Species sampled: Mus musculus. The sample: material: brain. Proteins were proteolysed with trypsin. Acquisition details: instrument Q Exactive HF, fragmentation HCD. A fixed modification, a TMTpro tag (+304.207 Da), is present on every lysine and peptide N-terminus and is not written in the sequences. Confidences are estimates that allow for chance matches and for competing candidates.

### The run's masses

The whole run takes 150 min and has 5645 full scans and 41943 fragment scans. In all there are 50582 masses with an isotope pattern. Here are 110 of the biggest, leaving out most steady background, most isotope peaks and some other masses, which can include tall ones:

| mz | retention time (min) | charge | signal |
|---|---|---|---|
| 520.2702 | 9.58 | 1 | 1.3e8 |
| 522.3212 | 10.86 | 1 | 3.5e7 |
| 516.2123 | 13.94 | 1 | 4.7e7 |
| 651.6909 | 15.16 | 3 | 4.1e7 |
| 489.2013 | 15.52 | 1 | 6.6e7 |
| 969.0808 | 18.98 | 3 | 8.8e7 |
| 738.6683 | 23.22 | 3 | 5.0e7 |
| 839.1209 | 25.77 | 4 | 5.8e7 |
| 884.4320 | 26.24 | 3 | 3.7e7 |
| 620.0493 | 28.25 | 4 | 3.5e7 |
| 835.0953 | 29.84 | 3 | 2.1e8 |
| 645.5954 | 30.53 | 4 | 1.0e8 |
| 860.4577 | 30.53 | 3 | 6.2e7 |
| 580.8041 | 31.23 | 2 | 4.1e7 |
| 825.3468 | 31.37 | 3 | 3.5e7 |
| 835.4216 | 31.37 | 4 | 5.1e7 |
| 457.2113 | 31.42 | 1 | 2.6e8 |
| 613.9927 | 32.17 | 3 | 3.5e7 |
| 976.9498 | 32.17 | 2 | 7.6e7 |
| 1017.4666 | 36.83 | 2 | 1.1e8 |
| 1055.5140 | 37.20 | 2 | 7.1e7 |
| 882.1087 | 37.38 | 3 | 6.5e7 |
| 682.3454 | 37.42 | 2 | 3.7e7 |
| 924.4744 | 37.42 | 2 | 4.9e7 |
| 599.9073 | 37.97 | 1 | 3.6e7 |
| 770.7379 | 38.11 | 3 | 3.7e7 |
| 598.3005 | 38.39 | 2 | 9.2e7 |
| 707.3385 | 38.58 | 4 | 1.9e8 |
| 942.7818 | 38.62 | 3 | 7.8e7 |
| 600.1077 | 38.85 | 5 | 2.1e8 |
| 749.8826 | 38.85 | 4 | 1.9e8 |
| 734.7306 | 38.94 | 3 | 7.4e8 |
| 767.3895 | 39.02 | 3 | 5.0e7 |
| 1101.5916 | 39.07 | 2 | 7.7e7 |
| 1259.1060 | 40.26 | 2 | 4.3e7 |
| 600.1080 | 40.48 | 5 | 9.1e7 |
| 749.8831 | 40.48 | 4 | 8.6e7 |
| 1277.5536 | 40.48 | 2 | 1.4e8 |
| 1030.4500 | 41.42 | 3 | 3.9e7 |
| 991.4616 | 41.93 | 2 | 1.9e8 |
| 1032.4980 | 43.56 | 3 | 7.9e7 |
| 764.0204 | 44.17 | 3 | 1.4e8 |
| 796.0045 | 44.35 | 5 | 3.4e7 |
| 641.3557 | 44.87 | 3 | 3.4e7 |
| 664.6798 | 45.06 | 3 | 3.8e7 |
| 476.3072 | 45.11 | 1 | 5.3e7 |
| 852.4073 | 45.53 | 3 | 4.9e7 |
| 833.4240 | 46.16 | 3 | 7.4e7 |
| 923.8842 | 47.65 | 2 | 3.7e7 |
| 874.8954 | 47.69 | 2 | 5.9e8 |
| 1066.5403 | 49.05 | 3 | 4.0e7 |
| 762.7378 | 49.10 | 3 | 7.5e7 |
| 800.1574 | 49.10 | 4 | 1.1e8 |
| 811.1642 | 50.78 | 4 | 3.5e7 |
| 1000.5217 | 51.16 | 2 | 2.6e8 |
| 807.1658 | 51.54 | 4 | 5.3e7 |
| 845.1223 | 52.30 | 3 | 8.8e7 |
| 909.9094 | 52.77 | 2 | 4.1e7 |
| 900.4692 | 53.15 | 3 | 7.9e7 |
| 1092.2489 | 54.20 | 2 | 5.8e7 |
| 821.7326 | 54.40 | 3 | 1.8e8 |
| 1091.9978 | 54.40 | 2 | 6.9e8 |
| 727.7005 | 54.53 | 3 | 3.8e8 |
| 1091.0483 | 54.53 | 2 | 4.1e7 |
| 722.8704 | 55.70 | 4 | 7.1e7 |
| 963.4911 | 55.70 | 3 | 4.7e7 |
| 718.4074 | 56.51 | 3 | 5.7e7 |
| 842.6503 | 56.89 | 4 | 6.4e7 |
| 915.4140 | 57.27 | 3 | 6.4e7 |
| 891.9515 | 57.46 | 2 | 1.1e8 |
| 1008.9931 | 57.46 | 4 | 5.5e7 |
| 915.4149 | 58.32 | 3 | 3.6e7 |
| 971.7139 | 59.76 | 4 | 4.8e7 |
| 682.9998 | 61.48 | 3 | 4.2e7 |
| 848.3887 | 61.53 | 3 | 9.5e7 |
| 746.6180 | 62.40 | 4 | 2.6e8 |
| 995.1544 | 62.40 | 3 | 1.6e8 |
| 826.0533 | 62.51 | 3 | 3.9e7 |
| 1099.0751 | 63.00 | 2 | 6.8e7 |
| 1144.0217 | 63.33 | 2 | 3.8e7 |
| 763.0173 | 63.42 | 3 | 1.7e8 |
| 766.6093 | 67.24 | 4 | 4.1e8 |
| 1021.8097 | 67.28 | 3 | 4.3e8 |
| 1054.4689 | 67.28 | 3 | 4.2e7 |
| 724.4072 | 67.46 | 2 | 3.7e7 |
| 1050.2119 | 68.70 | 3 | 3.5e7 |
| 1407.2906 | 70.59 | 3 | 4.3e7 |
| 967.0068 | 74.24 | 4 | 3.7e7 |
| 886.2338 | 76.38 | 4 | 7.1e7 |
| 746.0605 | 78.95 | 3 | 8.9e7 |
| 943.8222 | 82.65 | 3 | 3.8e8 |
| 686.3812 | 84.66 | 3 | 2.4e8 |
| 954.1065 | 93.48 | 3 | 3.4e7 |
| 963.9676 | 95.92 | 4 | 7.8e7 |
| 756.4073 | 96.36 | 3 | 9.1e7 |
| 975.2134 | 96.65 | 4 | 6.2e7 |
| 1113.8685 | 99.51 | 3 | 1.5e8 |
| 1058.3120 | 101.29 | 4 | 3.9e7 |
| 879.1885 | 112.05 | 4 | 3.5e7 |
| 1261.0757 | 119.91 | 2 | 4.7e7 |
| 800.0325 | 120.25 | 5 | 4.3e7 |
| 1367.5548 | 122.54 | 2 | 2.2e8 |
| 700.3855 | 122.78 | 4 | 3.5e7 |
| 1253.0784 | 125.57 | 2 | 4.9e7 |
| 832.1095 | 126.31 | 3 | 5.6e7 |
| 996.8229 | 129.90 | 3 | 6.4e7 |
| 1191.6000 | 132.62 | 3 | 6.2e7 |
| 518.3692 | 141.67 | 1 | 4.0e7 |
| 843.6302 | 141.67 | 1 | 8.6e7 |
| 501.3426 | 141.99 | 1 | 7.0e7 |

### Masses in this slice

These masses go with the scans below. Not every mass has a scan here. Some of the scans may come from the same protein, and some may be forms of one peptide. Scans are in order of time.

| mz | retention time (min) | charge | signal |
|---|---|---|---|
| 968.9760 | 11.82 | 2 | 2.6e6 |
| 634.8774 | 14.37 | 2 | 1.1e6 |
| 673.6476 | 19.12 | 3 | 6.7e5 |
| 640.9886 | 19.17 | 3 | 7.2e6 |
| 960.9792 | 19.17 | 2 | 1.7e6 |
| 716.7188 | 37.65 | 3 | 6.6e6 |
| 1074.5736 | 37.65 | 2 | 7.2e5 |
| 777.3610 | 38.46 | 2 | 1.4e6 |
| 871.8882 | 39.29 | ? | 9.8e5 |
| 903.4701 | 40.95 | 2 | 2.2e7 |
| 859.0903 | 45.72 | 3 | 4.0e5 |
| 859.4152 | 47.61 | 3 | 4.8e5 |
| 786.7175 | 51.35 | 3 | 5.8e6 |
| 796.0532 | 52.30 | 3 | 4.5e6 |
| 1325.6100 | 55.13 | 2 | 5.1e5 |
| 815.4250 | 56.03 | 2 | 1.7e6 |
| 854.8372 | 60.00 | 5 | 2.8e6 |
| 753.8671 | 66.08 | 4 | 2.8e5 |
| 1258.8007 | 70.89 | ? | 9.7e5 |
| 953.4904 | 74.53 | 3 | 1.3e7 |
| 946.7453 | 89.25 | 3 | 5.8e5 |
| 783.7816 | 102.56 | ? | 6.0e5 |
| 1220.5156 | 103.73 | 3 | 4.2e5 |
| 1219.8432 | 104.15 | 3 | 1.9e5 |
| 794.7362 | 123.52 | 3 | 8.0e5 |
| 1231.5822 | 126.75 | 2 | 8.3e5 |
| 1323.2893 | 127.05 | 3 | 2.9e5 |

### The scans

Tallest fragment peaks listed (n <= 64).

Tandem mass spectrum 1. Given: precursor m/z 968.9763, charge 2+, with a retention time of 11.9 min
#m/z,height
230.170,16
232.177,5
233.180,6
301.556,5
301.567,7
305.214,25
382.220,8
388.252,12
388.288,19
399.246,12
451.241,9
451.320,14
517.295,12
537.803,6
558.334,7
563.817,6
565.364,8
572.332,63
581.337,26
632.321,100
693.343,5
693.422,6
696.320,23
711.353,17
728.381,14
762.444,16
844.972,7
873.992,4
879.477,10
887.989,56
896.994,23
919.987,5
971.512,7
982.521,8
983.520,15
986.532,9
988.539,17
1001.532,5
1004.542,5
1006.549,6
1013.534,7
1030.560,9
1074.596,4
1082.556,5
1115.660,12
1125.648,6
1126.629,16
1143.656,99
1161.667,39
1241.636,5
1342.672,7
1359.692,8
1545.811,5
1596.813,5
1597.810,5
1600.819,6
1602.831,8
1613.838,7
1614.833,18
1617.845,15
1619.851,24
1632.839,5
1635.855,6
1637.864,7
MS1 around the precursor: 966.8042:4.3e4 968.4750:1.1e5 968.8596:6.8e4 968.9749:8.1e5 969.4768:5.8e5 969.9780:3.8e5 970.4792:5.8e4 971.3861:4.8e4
Top hit: M[Oxidation]EDPQRS[Phospho]QNK
Chance of being right: 0.99
From: Ephexin-1 (Ngef, Q8CHT1)
Peak identities:
m/z 451.32: y1
m/z 565.36: y2
m/z 693.42: y3
m/z 1241.64: y7
m/z 696.32: b3
m/z 762.44: y4-H3PO4
m/z 1143.66: y7-H3PO4
m/z 572.33: y7-H3PO4 2+
m/z 517.30: b2-CH4SO
m/z 632.32: b3-CH4SO
m/z 1013.53: b6-CH4SO
m/z 919.99: precursor-H3PO4 2+
m/z 382.22: PQR internal
m/z 305.21: whole tag

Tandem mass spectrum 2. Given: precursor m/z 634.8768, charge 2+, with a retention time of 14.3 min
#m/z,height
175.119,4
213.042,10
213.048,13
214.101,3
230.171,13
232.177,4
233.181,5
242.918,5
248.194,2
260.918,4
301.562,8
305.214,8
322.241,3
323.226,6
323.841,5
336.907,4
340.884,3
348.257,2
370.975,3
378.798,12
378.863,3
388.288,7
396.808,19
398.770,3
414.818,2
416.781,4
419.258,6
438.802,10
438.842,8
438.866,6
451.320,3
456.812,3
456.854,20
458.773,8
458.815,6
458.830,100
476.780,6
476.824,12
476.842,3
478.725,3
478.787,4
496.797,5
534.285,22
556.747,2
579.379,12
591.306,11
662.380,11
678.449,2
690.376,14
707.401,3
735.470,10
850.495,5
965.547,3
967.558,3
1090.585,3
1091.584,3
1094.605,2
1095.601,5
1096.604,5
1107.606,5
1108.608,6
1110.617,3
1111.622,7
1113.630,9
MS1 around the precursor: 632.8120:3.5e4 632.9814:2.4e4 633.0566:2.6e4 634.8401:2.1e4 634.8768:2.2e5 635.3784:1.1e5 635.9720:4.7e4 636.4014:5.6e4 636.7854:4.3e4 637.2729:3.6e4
Top hit: NGDVAGK
Chance of being right: 0.60
Alternative assignments: NDGVAGK [0.30]
From: F-box only protein 40 (Fbxo40, P62932), if the peptide is right
Peak identities for the first candidate:
m/z 451.32: y1
m/z 579.38: y3
m/z 678.45: y4
m/z 850.50: y6
m/z 419.26: b1
m/z 591.31: b3
m/z 690.38: b4
m/z 662.38: a4
m/z 305.21: whole tag

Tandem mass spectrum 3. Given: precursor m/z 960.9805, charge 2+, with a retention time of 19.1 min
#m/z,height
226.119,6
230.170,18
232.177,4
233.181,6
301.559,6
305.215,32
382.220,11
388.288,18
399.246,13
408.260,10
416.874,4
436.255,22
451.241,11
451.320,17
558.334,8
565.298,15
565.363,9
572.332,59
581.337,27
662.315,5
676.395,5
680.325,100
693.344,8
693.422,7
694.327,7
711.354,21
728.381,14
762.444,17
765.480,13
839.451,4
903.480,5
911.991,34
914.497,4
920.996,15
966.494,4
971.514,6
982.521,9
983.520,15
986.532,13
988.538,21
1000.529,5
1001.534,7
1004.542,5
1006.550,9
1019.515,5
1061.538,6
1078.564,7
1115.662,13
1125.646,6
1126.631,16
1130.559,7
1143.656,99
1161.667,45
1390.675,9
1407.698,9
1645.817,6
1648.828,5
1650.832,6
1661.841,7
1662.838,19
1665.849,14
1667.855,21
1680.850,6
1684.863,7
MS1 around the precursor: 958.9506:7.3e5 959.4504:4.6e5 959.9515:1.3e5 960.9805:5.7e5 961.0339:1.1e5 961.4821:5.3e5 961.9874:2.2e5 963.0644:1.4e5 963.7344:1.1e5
Against scan 1, the neutral mass is about 15.99 Da lighter. Shared peaks include scan 1's y1, y2 and y3. Moved by the same mass: that scan's b3 to 680.33.
Top hit: MEDPQRS[Phospho]QNK
Chance of being right: 0.99
From: Ephexin-1 (Ngef, Q8CHT1)
Peak identities:
m/z 451.32: y1
m/z 565.36: y2
m/z 693.42: y3
m/z 436.26: b1
m/z 565.30: b2
m/z 680.33: b3
m/z 1061.54: b6
m/z 676.40: y3-NH3
m/z 762.44: y4-H3PO4
m/z 1143.66: y7-H3PO4
m/z 572.33: y7-H3PO4 2+
m/z 662.32: b3-H2O
m/z 1130.56: b7-H3PO4
m/z 408.26: a1
m/z 911.99: precursor-H3PO4 2+
m/z 226.12: PQ internal
m/z 382.22: PQR internal
m/z 305.22: whole tag

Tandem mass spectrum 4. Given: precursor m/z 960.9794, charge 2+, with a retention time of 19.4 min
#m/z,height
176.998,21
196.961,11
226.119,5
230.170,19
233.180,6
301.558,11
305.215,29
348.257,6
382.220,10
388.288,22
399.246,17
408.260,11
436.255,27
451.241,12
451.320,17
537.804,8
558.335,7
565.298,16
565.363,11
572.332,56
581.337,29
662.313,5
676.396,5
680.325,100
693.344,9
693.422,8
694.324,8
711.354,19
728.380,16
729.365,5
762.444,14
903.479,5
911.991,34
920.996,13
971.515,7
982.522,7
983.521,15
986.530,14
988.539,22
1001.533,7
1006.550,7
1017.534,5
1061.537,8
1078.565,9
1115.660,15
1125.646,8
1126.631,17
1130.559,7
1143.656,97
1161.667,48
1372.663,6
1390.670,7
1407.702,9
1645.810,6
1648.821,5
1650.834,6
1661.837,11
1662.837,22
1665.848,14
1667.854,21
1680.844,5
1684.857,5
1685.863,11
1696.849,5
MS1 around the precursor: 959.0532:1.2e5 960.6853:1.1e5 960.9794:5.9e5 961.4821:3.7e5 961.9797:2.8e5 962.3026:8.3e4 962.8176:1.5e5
The same precursor as scan 3 and at about the same time. Shared peaks include that scan's b1, b2, b3, b6, y1, y2 and y3.
Top hit: MEDPQRS[Phospho]QNK
Chance of being right: 0.99
From: Ephexin-1 (Ngef, Q8CHT1)
Peak identities:
m/z 451.32: y1
m/z 565.36: y2
m/z 693.42: y3
m/z 436.26: b1
m/z 565.30: b2
m/z 680.33: b3
m/z 1061.54: b6
m/z 676.40: y3-NH3
m/z 762.44: y4-H3PO4
m/z 1143.66: y7-H3PO4
m/z 572.33: y7-H3PO4 2+
m/z 662.31: b3-H2O
m/z 1130.56: b7-H3PO4
m/z 1372.66: b9-H3PO4
m/z 408.26: a1
m/z 911.99: precursor-H3PO4 2+
m/z 226.12: PQ internal
m/z 382.22: PQR internal
m/z 305.22: whole tag

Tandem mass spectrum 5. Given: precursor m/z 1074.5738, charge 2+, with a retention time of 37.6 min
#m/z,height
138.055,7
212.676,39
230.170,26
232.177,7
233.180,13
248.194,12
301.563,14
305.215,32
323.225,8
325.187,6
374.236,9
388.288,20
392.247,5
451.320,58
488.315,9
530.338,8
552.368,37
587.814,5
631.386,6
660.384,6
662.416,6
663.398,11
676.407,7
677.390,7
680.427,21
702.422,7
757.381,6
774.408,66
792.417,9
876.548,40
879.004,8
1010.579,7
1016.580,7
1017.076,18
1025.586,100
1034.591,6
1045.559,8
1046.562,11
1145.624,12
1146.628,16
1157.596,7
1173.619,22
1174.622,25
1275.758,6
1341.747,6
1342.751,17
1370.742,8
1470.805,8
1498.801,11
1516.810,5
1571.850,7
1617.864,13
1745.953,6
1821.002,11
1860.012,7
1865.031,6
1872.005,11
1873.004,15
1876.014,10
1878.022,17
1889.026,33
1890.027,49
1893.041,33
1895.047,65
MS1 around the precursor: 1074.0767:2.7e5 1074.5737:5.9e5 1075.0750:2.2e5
Top hit: SREDLS[Phospho]AQPVQTK at M+1
Chance of being right: 0.85
Alternative assignments: S[Phospho]REDLSAQPVQTK at M+1 [0.10]
From: Tight junction protein 1 (Tjp1, P39447)
Peak identities for the first candidate:
m/z 451.32: y1
m/z 552.37: y2
m/z 680.43: y3
m/z 876.55: y5
m/z 392.25: b1
m/z 677.39: b3
m/z 792.42: b4
m/z 662.42: y3-H2O
m/z 663.40: y3-NH3
m/z 530.34: b2-H2O
m/z 774.41: b4-H2O
m/z 1045.56: b7-H3PO4
m/z 1173.62: b8-H3PO4
m/z 325.19: QPV internal
m/z 305.22: whole tag
m/z 1046.56: b7-H3PO4 13C
m/z 1174.62: b8-H3PO4 13C

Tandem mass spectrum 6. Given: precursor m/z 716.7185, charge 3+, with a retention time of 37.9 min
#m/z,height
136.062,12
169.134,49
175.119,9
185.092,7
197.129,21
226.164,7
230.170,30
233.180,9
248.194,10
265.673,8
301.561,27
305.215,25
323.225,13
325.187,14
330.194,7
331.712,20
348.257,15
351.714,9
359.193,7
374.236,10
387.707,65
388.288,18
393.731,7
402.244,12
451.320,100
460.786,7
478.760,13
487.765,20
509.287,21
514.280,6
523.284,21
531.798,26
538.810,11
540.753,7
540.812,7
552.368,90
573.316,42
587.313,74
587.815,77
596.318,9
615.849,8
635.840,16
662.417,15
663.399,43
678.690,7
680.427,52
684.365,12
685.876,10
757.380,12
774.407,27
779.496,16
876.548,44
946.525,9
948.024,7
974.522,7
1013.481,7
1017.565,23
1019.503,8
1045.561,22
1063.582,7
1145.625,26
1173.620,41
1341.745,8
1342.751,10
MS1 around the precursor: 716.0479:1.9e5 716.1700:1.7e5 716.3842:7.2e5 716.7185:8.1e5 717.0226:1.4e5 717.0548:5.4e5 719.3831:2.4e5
Top hit: S[Phospho]REDLSAQPVQTK at M+1
Chance of being right: 0.55
From: Tight junction protein 1 (Tjp1, P39447), if the peptide is right
Peak identities:
m/z 451.32: y1
m/z 226.16: y1 2+
m/z 552.37: y2
m/z 680.43: y3
m/z 779.50: y4
m/z 876.55: y5
m/z 662.42: y3-H2O
m/z 663.40: y3-NH3
m/z 331.71: y3-H2O 2+
m/z 265.67: b2-H3PO4 2+
m/z 330.19: b3-H3PO4 2+
m/z 774.41: b4-H3PO4
m/z 387.71: b4-H3PO4 2+
m/z 974.52: b6-H3PO4
m/z 487.77: b6-H3PO4 2+
m/z 1045.56: b7-H3PO4
m/z 523.28: b7-H3PO4 2+
m/z 1173.62: b8-H3PO4
m/z 587.31: b8-H3PO4 2+
m/z 635.84: b9-H3PO4 2+
m/z 169.13: PV-CO internal
m/z 197.13: PV internal
m/z 325.19: QPV internal
m/z 305.22: whole tag
m/z 587.82: b8-H3PO4 2+ 13C

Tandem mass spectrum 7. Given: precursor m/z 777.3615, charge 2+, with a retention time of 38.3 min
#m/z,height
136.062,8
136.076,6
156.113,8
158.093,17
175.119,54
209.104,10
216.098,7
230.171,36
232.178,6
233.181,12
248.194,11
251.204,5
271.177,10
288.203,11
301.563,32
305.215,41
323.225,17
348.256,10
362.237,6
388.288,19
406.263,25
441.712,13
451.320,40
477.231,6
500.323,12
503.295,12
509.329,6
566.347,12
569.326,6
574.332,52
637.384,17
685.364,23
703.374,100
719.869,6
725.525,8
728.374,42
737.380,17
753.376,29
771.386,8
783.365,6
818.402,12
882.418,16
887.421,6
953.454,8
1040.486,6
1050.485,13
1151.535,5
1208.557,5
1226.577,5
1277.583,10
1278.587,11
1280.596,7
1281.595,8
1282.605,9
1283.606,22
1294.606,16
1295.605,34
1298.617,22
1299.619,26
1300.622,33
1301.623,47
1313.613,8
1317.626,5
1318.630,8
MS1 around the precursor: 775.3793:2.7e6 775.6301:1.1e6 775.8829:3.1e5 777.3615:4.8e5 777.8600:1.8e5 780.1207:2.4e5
Top hit: TYS[Phospho]DEASQLR
Chance of being right: 0.99
From: Rab11 family-interacting protein 5 (Rab11fip5, Q8R361)
Peak identities:
m/z 175.12: y1
m/z 288.20: y2
m/z 503.30: y4
m/z 574.33: y5
m/z 703.37: y6
m/z 818.40: y7
m/z 406.26: b1
m/z 569.33: b2
m/z 158.09: y1-NH3
m/z 271.18: y2-NH3
m/z 685.36: y6-H2O
m/z 887.42: y8-H3PO4
m/z 1050.49: y9-H3PO4
m/z 753.38: b4-H3PO4
m/z 882.42: b5-H3PO4
m/z 953.45: b6-H3PO4
m/z 1040.49: b7-H3PO4
m/z 728.37: precursor-H3PO4 2+
m/z 216.10: SQ internal
m/z 136.08: immonium Y
m/z 305.22: whole tag

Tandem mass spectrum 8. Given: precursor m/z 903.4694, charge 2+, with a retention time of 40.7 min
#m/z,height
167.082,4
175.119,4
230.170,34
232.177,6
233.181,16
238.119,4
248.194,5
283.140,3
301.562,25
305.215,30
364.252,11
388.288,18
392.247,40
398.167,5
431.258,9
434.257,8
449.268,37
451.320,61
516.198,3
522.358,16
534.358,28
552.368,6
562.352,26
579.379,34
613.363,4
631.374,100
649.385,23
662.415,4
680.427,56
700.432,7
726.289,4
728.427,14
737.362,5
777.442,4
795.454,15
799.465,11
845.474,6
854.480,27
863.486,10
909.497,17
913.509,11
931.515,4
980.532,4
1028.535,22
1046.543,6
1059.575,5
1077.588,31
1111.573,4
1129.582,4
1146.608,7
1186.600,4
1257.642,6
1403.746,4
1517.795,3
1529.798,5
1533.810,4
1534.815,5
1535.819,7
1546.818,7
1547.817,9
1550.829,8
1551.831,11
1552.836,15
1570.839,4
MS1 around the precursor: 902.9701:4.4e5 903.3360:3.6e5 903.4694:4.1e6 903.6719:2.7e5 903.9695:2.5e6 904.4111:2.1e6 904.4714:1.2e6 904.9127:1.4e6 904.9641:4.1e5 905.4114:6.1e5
Top hit: SGLS[Phospho]PANDTGAK
Chance of being right: 0.99
From: Glycylpeptide N-tetradecanoyltransferase 1 (Nmt1, O70310)
Peak identities:
m/z 451.32: y1
m/z 522.36: y2
m/z 579.38: y3
m/z 680.43: y4
m/z 795.45: y5
m/z 909.50: y6
m/z 980.53: y7
m/z 1077.59: y8
m/z 392.25: b1
m/z 449.27: b2
m/z 562.35: b3
m/z 662.42: y4-H2O
m/z 777.44: y5-H2O
m/z 1059.58: y8-H2O
m/z 1146.61: y9-H3PO4
m/z 431.26: b2-H2O
m/z 631.37: b4-H3PO4
m/z 728.43: b5-H3PO4
m/z 799.47: b6-H3PO4
m/z 913.51: b7-H3PO4
m/z 1028.54: b8-H3PO4
m/z 1129.58: b9-H3PO4
m/z 1186.60: b10-H3PO4
m/z 1257.64: b11-H3PO4
m/z 364.25: a1
m/z 534.36: a3
m/z 854.48: precursor-H3PO4 2+
m/z 283.14: PAN internal
m/z 398.17: PAND internal
m/z 305.22: whole tag

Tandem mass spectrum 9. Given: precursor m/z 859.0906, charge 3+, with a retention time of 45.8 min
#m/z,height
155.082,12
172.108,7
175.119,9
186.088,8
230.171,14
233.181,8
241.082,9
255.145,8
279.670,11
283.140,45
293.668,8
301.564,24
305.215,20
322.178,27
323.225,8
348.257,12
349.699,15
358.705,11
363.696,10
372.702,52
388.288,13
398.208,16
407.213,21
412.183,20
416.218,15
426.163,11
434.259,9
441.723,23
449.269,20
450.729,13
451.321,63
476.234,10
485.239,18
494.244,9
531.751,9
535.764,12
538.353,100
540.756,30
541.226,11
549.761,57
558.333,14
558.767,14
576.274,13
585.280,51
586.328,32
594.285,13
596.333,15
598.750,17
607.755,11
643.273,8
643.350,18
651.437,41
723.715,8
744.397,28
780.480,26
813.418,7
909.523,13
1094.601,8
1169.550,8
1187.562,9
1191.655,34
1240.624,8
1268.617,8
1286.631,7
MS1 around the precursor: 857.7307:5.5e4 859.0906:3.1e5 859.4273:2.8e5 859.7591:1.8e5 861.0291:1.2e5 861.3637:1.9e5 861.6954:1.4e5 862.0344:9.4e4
Top hit: GSHGTS[Phospho]SSEAVPGQEELSK
Chance of being right: 0.45
Alternative assignments: GSHGTSS[Phospho]SEAVPGQEELSK [0.45]
From: Rab11 family-interacting protein 5 (Rab11fip5, Q8R361)
Peak identities for the first candidate:
m/z 451.32: y1
m/z 538.35: y2
m/z 651.44: y3
m/z 780.48: y4
m/z 909.52: y5
m/z 1094.60: y7
m/z 1191.66: y8
m/z 596.33: y8 2+
m/z 449.27: b2
m/z 586.33: b3
m/z 293.67: b3 2+
m/z 643.35: b4
m/z 322.18: b4 2+
m/z 744.40: b5
m/z 372.70: b5 2+
m/z 607.76: b9 2+
m/z 643.27: b10 2+
m/z 363.70: b5-H2O 2+
m/z 813.42: b6-H3PO4
m/z 407.21: b6-H3PO4 2+
m/z 450.73: b7-H3PO4 2+
m/z 494.24: b8-H3PO4 2+
m/z 558.77: b9-H3PO4 2+
m/z 598.75: b9-H2O 2+
m/z 1187.56: b10-H3PO4
m/z 594.29: b10-H3PO4 2+
m/z 1286.63: b11-H3PO4
m/z 558.33: a3
m/z 155.08: PG internal
m/z 186.09: GQ internal
m/z 283.14: PGQ internal
m/z 412.18: PGQE internal
m/z 541.23: PGQEE internal
m/z 305.22: whole tag

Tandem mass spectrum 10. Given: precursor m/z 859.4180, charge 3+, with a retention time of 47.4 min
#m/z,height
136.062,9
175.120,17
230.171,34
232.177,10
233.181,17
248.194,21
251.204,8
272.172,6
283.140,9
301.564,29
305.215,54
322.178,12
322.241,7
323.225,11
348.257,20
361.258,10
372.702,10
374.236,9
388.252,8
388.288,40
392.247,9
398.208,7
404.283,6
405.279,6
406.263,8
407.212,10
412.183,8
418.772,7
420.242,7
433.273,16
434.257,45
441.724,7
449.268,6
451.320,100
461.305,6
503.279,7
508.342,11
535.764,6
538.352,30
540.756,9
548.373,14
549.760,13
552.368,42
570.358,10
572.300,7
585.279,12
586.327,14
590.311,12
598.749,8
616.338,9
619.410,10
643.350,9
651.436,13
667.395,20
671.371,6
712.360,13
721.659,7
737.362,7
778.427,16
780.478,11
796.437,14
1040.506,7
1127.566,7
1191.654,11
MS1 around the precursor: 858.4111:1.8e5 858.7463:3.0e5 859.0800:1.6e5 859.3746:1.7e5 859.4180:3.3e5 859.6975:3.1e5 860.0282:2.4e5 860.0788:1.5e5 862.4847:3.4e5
Top hit: GSHGTS[Phospho]SSEAVPGQEELSK at M+1
Chance of being right: 0.60
Alternative assignments: GSHGTS[Phospho]SSEAVPGQ[Deamidated]EELSK [0.10]; GSHGT[Phospho]SSSEAVPGQEELSK at M+1 [0.10]; GSHGTSS[Phospho]SEAVPGQEELSK at M+1 [0.05]
From: Rab11 family-interacting protein 5 (Rab11fip5, Q8R361)
Peak identities for the first candidate:
m/z 451.32: y1
m/z 538.35: y2
m/z 651.44: y3
m/z 780.48: y4
m/z 1191.65: y8
m/z 449.27: b2
m/z 586.33: b3
m/z 643.35: b4
m/z 322.18: b4 2+
m/z 372.70: b5 2+
m/z 407.21: b6-H3PO4 2+
m/z 598.75: b9-H2O 2+
m/z 283.14: PGQ internal
m/z 412.18: PGQE internal
m/z 305.22: whole tag

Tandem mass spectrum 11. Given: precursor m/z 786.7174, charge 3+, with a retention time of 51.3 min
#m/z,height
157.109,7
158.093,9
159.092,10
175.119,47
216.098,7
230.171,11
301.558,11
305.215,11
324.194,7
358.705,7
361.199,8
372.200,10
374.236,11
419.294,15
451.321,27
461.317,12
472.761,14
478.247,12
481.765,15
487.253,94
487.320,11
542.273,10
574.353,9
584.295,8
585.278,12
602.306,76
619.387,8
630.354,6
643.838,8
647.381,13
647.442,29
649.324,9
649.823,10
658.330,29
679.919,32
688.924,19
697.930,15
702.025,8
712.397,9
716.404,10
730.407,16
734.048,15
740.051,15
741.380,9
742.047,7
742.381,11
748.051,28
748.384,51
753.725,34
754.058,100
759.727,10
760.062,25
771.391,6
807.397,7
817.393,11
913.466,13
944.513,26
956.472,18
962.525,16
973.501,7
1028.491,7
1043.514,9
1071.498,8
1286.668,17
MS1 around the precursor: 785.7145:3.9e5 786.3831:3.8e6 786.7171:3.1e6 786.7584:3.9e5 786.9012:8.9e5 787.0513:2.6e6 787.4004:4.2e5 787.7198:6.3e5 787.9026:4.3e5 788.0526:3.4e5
Top hit: RGES[Phospho]LDNLDSQRPGSWR at M+1
Chance of being right: 0.98
From: LIM domain only 7 (Lmo7, A0AAQ4VMW3)
Peak identities:
m/z 175.12: y1
m/z 361.20: y2
m/z 602.31: y5
m/z 973.50: y8
m/z 487.25: y8 2+
m/z 658.33: y11 2+
m/z 461.32: b1
m/z 647.38: b3
m/z 324.19: b3 2+
m/z 157.11: y1-H2O
m/z 158.09: y1-NH3
m/z 584.30: y5-H2O
m/z 585.28: y5-NH3
m/z 741.38: y6-NH3
m/z 956.47: y8-NH3
m/z 478.25: y8-H2O 2+
m/z 1071.50: y9-NH3
m/z 649.32: y11-H2O 2+
m/z 630.35: b3-NH3
m/z 716.40: b4-H3PO4
m/z 358.71: b4-H3PO4 2+
m/z 944.51: b6-H3PO4
m/z 472.76: b6-H3PO4 2+
m/z 1286.67: b9-H3PO4
m/z 643.84: b9-H3PO4 2+
m/z 619.39: a3
m/z 753.73: precursor-H3PO4 3+
m/z 216.10: SQ internal
m/z 372.20: SQR internal
m/z 159.09: immonium W
m/z 305.22: whole tag
m/z 649.82: y11-H2O 2+ 13C
m/z 742.38: y6-NH3 13C
m/z 754.06: precursor-H3PO4 3+ 13C

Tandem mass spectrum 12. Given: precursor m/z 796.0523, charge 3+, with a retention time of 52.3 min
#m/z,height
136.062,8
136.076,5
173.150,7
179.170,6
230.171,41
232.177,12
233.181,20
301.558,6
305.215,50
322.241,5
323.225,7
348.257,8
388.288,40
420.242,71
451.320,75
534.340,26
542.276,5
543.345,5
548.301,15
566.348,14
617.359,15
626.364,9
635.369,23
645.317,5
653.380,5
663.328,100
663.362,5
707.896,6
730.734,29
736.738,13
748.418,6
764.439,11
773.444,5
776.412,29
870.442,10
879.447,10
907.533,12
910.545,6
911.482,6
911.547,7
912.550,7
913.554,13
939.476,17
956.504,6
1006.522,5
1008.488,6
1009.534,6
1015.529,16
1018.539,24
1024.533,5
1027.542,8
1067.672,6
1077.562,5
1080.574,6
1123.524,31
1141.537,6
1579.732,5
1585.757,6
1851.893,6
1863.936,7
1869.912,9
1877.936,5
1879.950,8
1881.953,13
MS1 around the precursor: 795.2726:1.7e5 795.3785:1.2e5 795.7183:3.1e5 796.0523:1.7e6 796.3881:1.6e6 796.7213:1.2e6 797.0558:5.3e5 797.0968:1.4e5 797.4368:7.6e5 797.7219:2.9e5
Top hit: DQDLYS[Phospho]DKS[Phospho]DK
Chance of being right: 0.99
From: Oxysterol-binding protein-related protein 8 (Osbpl8, B9EJ86)
Peak identities:
m/z 451.32: y1
m/z 566.35: y2
m/z 420.24: b1
m/z 548.30: b2
m/z 663.33: b3
m/z 776.41: b4
m/z 939.48: b5
m/z 635.37: y3-H3PO4
m/z 1067.67: y4-H3PO4
m/z 534.34: y4-H3PO4 2+
m/z 645.32: b3-H2O
m/z 1008.49: b6-H3PO4
m/z 1123.52: b7-H3PO4
m/z 748.42: a4
m/z 911.48: a5
m/z 136.08: immonium Y
m/z 305.22: whole tag

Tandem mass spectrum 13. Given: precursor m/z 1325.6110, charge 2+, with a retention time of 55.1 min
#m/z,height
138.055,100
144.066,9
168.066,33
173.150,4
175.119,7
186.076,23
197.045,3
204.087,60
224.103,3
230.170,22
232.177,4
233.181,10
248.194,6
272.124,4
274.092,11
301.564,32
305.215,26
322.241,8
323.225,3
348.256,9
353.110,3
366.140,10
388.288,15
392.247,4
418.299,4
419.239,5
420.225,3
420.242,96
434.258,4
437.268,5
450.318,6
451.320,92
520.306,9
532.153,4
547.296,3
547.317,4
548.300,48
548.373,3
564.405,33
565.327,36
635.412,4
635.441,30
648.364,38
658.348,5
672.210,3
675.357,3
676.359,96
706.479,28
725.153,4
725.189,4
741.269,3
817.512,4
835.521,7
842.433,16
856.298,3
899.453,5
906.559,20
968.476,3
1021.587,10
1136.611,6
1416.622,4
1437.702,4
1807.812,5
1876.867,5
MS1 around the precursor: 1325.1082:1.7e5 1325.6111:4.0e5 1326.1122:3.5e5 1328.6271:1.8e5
Top hit: DQQPS[Phospho]GSEGEDDDAEAALK
Chance of being right: 0.70
Alternative assignments: DQQPSGS[Phospho]EGEDDDAEAALK [0.25]
From: THUMP domain-containing protein 1 (Thumpd1, Q99J36)
Peak identities for the first candidate:
m/z 451.32: y1
m/z 564.41: y2
m/z 635.44: y3
m/z 706.48: y4
m/z 835.52: y5
m/z 906.56: y6
m/z 1021.59: y7
m/z 1136.61: y8
m/z 1437.70: y11
m/z 420.24: b1
m/z 548.30: b2
m/z 676.36: b3
m/z 817.51: y5-H2O
m/z 1876.87: y16-H3PO4
m/z 658.35: b3-H2O
m/z 842.43: b5-H3PO4
m/z 899.45: b6-H3PO4
m/z 1416.62: b11-H3PO4
m/z 392.25: a1
m/z 520.31: a2
m/z 648.36: a3
m/z 272.12: AEA internal
m/z 305.22: whole tag

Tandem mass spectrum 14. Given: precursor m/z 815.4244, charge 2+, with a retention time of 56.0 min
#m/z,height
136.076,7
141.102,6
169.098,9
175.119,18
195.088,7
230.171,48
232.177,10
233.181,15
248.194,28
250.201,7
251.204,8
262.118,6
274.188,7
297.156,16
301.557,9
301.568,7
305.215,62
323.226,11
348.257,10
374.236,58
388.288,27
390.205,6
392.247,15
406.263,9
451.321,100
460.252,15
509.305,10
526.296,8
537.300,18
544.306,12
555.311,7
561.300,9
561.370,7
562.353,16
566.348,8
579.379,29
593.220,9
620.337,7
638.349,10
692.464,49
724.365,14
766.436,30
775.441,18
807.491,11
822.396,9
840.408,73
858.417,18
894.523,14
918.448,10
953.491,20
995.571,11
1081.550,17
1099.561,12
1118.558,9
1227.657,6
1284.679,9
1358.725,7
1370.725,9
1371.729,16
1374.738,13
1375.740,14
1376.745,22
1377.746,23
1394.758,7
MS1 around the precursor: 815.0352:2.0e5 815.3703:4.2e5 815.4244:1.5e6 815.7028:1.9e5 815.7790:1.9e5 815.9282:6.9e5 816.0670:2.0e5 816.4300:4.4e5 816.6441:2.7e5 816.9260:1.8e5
Top hit: SYT[Phospho]SDLQK
Chance of being right: 0.60
Alternative assignments: S[Phospho]YTSDLQK [0.35]
From: LIM domain only 7 (Lmo7, A0AAQ4VMW3)
Peak identities for the first candidate:
m/z 451.32: y1
m/z 579.38: y2
m/z 692.46: y3
m/z 807.49: y4
m/z 894.52: y5
m/z 392.25: b1
m/z 555.31: b2
m/z 561.37: y2-H2O
m/z 562.35: y2-NH3
m/z 537.30: b2-H2O
m/z 638.35: b3-H3PO4
m/z 840.41: b5-H3PO4
m/z 953.49: b6-H3PO4
m/z 1081.55: b7-H3PO4
m/z 766.44: precursor-H3PO4 2+
m/z 136.08: immonium Y
m/z 305.22: whole tag

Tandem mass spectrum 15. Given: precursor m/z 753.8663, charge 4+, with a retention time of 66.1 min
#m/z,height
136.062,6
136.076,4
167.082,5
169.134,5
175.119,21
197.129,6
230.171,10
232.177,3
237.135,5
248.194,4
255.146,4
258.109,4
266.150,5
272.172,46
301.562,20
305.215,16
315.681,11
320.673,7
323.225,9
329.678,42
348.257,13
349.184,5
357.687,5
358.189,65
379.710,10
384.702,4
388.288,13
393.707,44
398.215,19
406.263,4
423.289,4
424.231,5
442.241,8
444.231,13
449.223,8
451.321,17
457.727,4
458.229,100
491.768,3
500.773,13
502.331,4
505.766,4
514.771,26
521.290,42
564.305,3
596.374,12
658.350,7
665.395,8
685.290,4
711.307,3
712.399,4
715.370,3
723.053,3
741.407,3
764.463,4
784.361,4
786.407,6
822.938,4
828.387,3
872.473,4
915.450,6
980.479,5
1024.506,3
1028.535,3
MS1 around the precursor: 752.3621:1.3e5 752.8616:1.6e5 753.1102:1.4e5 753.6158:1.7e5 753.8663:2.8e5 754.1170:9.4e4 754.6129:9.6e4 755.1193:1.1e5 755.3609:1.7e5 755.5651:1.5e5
Top hit: no peptide assigned

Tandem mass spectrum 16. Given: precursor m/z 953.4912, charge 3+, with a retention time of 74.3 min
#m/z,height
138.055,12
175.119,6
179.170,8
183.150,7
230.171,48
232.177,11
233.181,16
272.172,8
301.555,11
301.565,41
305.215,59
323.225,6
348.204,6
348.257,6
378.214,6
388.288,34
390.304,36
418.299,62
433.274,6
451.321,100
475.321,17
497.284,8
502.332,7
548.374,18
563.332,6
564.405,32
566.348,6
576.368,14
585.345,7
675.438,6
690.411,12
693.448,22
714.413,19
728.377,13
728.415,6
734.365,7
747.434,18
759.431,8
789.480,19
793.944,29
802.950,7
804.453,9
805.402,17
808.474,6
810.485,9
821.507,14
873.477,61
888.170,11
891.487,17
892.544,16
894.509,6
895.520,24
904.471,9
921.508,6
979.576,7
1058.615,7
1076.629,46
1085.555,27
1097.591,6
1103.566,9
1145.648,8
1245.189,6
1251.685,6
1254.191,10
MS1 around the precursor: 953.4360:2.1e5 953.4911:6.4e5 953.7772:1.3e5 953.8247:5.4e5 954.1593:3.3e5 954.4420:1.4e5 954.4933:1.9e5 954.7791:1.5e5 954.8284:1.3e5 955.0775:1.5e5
Top hit: LGTGGGGS[Phospho]PDKS[Phospho]PSAQELK
Chance of being right: 0.99
From: E3 ubiquitin-protein ligase CHIP (Stub1, Q9WUD1)
Peak identities:
m/z 451.32: y1
m/z 564.41: y2
m/z 693.45: y3
m/z 821.51: y4
m/z 892.54: y5
m/z 979.58: y6
m/z 1076.63: y7
m/z 418.30: b1
m/z 475.32: b2
m/z 576.37: b3
m/z 690.41: b5
m/z 747.43: b6
m/z 804.45: b7
m/z 675.44: y3-H2O
m/z 1058.62: y7-H2O
m/z 1145.65: y8-H3PO4
m/z 789.48: y9-H3PO4 2+
m/z 895.52: y11-H3PO4 2+
m/z 873.48: b8-H3PO4
m/z 1085.56: b10-H3PO4
m/z 759.43: b11-H3PO4 2+
m/z 390.30: a1
m/z 548.37: a3
m/z 305.22: whole tag

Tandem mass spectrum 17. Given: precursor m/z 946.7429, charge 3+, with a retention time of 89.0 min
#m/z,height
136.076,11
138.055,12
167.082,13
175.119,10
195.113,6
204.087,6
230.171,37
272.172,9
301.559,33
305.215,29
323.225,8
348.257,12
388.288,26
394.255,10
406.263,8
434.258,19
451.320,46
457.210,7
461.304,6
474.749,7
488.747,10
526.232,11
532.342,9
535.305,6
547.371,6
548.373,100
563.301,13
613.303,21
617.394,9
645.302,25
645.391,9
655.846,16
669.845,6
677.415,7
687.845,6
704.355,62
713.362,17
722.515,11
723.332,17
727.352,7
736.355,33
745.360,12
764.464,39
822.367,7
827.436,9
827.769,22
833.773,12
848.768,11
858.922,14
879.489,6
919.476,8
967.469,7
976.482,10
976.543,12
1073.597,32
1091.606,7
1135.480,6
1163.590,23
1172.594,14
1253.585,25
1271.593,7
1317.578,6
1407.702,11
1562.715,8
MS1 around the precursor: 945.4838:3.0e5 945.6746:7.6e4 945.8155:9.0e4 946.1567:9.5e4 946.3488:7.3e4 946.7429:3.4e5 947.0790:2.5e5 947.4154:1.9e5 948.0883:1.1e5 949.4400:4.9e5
Top hit: unassigned

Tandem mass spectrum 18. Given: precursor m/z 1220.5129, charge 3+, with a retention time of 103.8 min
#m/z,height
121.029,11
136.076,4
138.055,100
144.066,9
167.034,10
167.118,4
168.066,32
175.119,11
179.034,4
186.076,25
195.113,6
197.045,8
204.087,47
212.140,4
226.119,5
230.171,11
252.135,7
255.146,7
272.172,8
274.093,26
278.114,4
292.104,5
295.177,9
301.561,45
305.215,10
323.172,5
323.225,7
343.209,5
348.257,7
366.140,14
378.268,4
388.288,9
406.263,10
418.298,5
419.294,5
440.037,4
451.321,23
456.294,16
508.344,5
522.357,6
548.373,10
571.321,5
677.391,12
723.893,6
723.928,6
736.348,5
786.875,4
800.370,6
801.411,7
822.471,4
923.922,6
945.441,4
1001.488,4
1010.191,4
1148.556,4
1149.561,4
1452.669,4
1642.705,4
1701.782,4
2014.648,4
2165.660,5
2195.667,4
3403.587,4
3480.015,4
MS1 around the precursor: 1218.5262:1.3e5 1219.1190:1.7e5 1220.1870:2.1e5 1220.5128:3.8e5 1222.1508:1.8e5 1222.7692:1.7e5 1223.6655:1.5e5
Top hit: unknown

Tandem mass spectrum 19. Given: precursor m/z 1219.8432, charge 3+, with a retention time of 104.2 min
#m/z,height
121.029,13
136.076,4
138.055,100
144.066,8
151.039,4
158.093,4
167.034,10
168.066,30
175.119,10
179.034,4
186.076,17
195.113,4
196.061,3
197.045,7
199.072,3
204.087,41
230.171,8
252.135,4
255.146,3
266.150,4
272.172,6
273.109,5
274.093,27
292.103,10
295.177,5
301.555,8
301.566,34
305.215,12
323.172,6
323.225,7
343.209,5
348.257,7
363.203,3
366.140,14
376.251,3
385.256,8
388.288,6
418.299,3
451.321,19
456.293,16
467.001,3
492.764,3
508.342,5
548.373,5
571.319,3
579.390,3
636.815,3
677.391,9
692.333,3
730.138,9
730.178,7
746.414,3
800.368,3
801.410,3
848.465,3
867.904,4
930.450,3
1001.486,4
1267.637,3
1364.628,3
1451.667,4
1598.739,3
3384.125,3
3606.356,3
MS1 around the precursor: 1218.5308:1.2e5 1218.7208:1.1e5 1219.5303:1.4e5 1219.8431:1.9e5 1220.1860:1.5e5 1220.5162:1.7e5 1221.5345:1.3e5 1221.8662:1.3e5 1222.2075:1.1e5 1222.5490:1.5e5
Top hit: RTDS[Phospho]THSSNES[Phospho]EYTFSSEFAETEDIAPR
Chance of being right: 0.30
Alternative assignments: RTDS[Phospho]THSSNESEYT[Phospho]FSSEFAETEDIAPR [0.20]; RTDS[Phospho]THSSNESEY[Phospho]TFSSEFAETEDIAPR [0.15]; RTDST[Phospho]HSSNES[Phospho]EYTFSSEFAETEDIAPR [0.10]
From: Unconventional myosin-Va (Myo5a, Q99104), if the peptide is right
Peak identities for the first candidate:
m/z 175.12: y1
m/z 272.17: y2
m/z 343.21: y3
m/z 456.29: y4
m/z 571.32: y5
m/z 801.41: y7
m/z 930.45: y8
m/z 1001.49: y9
m/z 1364.63: y12
m/z 1451.67: y13
m/z 1598.74: y14
m/z 677.39: b3
m/z 158.09: y1-NH3
m/z 255.15: y2-NH3
m/z 746.41: b4-H3PO4
m/z 492.76: b6-H3PO4 2+
m/z 636.82: b9-H3PO4 2+
m/z 136.08: immonium Y
m/z 305.22: whole tag

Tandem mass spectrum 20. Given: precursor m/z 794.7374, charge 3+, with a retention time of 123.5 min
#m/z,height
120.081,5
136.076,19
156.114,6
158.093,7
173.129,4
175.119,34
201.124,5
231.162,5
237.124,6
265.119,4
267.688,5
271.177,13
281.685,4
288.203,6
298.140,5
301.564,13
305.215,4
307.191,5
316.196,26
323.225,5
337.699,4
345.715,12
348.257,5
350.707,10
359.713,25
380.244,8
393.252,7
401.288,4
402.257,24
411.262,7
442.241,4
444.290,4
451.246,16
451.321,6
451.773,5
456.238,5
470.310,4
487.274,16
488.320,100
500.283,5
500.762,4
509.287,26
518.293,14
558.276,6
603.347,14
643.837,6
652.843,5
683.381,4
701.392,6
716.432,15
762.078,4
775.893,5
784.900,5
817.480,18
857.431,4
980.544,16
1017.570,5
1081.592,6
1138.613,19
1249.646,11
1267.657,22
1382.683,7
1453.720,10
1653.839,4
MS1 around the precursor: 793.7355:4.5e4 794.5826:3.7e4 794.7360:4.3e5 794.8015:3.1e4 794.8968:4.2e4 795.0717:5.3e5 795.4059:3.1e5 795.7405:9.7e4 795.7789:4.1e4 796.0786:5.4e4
Top hit: RTS[Phospho]SIADEGTYTLDSILR
Chance of being right: 0.90
From: Unconventional myosin-Va (Myo5a, Q99104)
Peak identities:
m/z 175.12: y1
m/z 288.20: y2
m/z 401.29: y3
m/z 488.32: y4
m/z 603.35: y5
m/z 716.43: y6
m/z 817.48: y7
m/z 980.54: y8
m/z 1081.59: y9
m/z 1138.61: y10
m/z 1267.66: y11
m/z 1382.68: y12
m/z 1453.72: y13
m/z 1653.84: y15
m/z 231.16: b1 2+
m/z 281.69: b2 2+
m/z 500.76: b6 2+
m/z 558.28: b7 2+
m/z 158.09: y1-NH3
m/z 271.18: y2-NH3
m/z 470.31: y4-H2O
m/z 1249.65: y11-H2O
m/z 316.20: b3-H3PO4 2+
m/z 359.71: b4-H3PO4 2+
m/z 456.24: b5-H2O 2+
m/z 451.77: b6-H3PO4 2+
m/z 1017.57: b7-H3PO4
m/z 509.29: b7-H3PO4 2+
m/z 652.84: b10-H3PO4 2+
m/z 784.90: b12-H3PO4 2+
m/z 762.08: precursor-H3PO4 3+
m/z 173.13: SI-CO internal
m/z 201.12: SI internal
m/z 237.12: TY-CO internal
m/z 265.12: TY internal
m/z 136.08: immonium Y
m/z 305.22: whole tag

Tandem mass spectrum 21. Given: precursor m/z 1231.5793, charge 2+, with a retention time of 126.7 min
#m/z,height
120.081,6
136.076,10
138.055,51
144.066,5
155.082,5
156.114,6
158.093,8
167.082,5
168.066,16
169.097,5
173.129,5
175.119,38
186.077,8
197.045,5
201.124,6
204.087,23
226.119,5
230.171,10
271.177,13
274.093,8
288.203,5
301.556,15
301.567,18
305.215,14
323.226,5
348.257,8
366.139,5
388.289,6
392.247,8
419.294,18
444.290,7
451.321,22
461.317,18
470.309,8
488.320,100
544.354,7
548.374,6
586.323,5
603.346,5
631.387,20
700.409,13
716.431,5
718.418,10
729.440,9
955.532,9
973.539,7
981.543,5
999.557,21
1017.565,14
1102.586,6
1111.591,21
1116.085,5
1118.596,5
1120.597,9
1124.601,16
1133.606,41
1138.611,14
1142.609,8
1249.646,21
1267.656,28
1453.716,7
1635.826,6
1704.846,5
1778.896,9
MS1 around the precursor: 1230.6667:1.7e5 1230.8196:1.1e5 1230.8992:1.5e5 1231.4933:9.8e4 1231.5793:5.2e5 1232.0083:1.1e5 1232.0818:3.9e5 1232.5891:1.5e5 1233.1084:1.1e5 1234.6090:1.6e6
Top hit: RTS[Phospho]S[Phospho]IADEGTYTLDSILR
Chance of being right: 0.30
Alternative assignments: RTS[Phospho]SIADEGTYT[Phospho]LDSILR [0.20]; RTS[Phospho]SIADEGT[Phospho]YTLDSILR [0.20]; RT[Phospho]SS[Phospho]IADEGTYTLDSILR [0.10]
From: Unconventional myosin-Va (Myo5a, Q99104), if the peptide is right
Peak identities for the first candidate:
m/z 175.12: y1
m/z 288.20: y2
m/z 488.32: y4
m/z 603.35: y5
m/z 716.43: y6
m/z 1138.61: y10
m/z 1267.66: y11
m/z 1453.72: y13
m/z 461.32: b1
m/z 158.09: y1-NH3
m/z 271.18: y2-NH3
m/z 470.31: y4-H2O
m/z 586.32: y5-NH3
m/z 1120.60: y10-H2O
m/z 1249.65: y11-H2O
m/z 1635.83: y15-H3PO4
m/z 544.35: b2-H2O
m/z 631.39: b3-H3PO4
m/z 136.08: immonium Y
m/z 305.22: whole tag

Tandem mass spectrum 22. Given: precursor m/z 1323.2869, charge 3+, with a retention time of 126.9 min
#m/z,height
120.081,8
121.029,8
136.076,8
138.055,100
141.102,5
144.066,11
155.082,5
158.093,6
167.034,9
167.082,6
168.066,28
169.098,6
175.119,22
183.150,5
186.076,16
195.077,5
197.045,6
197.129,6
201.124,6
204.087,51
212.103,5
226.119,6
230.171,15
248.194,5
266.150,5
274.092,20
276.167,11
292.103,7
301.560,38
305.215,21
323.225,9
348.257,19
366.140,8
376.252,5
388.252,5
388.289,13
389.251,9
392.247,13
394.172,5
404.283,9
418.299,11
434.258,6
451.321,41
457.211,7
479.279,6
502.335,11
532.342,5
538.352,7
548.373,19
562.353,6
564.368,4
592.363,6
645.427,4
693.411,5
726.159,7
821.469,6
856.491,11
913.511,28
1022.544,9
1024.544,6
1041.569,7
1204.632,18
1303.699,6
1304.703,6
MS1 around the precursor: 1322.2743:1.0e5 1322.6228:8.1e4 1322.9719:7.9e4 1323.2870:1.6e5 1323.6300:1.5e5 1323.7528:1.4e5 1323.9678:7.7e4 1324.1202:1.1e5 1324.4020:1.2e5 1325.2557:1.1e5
Top hit: no peptide assigned

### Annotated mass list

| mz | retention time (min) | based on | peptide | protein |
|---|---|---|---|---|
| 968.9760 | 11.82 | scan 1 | M[Oxidation]EDPQRS[Phospho]QNK | Ngef |
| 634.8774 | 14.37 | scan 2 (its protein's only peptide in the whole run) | NGDVAGK (uncertain) | Fbxo40, if the peptide is right (rests on one peptide) |
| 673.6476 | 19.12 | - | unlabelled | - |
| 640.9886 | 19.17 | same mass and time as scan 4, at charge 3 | MEDPQRS[Phospho]QNK | Ngef |
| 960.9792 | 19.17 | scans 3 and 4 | MEDPQRS[Phospho]QNK | Ngef |
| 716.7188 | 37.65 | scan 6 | S[Phospho]REDLSAQPVQTK at M+1 (uncertain) | Tjp1, if the peptide is right |
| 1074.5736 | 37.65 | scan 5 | SREDLS[Phospho]AQPVQTK at M+1 (site uncertain) | Tjp1 |
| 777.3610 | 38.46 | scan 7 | TYS[Phospho]DEASQLR | Rab11fip5 |
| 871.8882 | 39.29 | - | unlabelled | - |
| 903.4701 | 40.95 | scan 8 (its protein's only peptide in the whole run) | SGLS[Phospho]PANDTGAK | Nmt1 (rests on one peptide) |
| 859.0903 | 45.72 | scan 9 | GSHGTS[Phospho]SSEAVPGQEELSK (site uncertain) | Rab11fip5 |
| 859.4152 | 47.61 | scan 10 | GSHGTS[Phospho]SSEAVPGQEELSK at M+1 (modification uncertain) | Rab11fip5 |
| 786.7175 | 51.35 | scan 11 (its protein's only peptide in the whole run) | RGES[Phospho]LDNLDSQRPGSWR at M+1 | Lmo7 (rests on one peptide) |
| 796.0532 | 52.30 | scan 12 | DQDLYS[Phospho]DKS[Phospho]DK | Osbpl8 |
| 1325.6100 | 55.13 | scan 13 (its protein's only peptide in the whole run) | DQQPS[Phospho]GSEGEDDDAEAALK (site uncertain) | Thumpd1 (rests on one peptide) |
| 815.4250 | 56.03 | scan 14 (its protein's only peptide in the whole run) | SYT[Phospho]SDLQK (site uncertain) | Lmo7 (rests on one peptide) |
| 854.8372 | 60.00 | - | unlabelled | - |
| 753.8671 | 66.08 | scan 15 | unlabelled | - |
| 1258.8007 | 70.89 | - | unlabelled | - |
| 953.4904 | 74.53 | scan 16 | LGTGGGGS[Phospho]PDKS[Phospho]PSAQELK | Stub1 |
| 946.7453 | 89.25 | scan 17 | unlabelled | - |
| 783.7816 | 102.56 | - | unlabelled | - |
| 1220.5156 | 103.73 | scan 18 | unlabelled | - |
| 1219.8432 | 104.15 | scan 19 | RTDS[Phospho]THSSNES[Phospho]EYTFSSEFAETEDIAPR (only a guess) | Myo5a, if the peptide is right |
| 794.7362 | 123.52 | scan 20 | RTS[Phospho]SIADEGTYTLDSILR | Myo5a |
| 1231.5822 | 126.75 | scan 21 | RTS[Phospho]S[Phospho]IADEGTYTLDSILR (only a guess) | Myo5a, if the peptide is right |
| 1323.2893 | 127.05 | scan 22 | unlabelled | - |

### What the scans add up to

- Scans 7, 9 and 10: 2 peptides of Rab11 family-interacting protein 5 (Rab11fip5, Q8R361). These scans cover residues 305-314 and 390-408 of its 645 residues.
- Scans 11 and 14: 2 peptides of LIM domain only 7 (Lmo7, A0AAQ4VMW3). These scans cover residues 699-706 and 1544-1560 of its 1713 residues.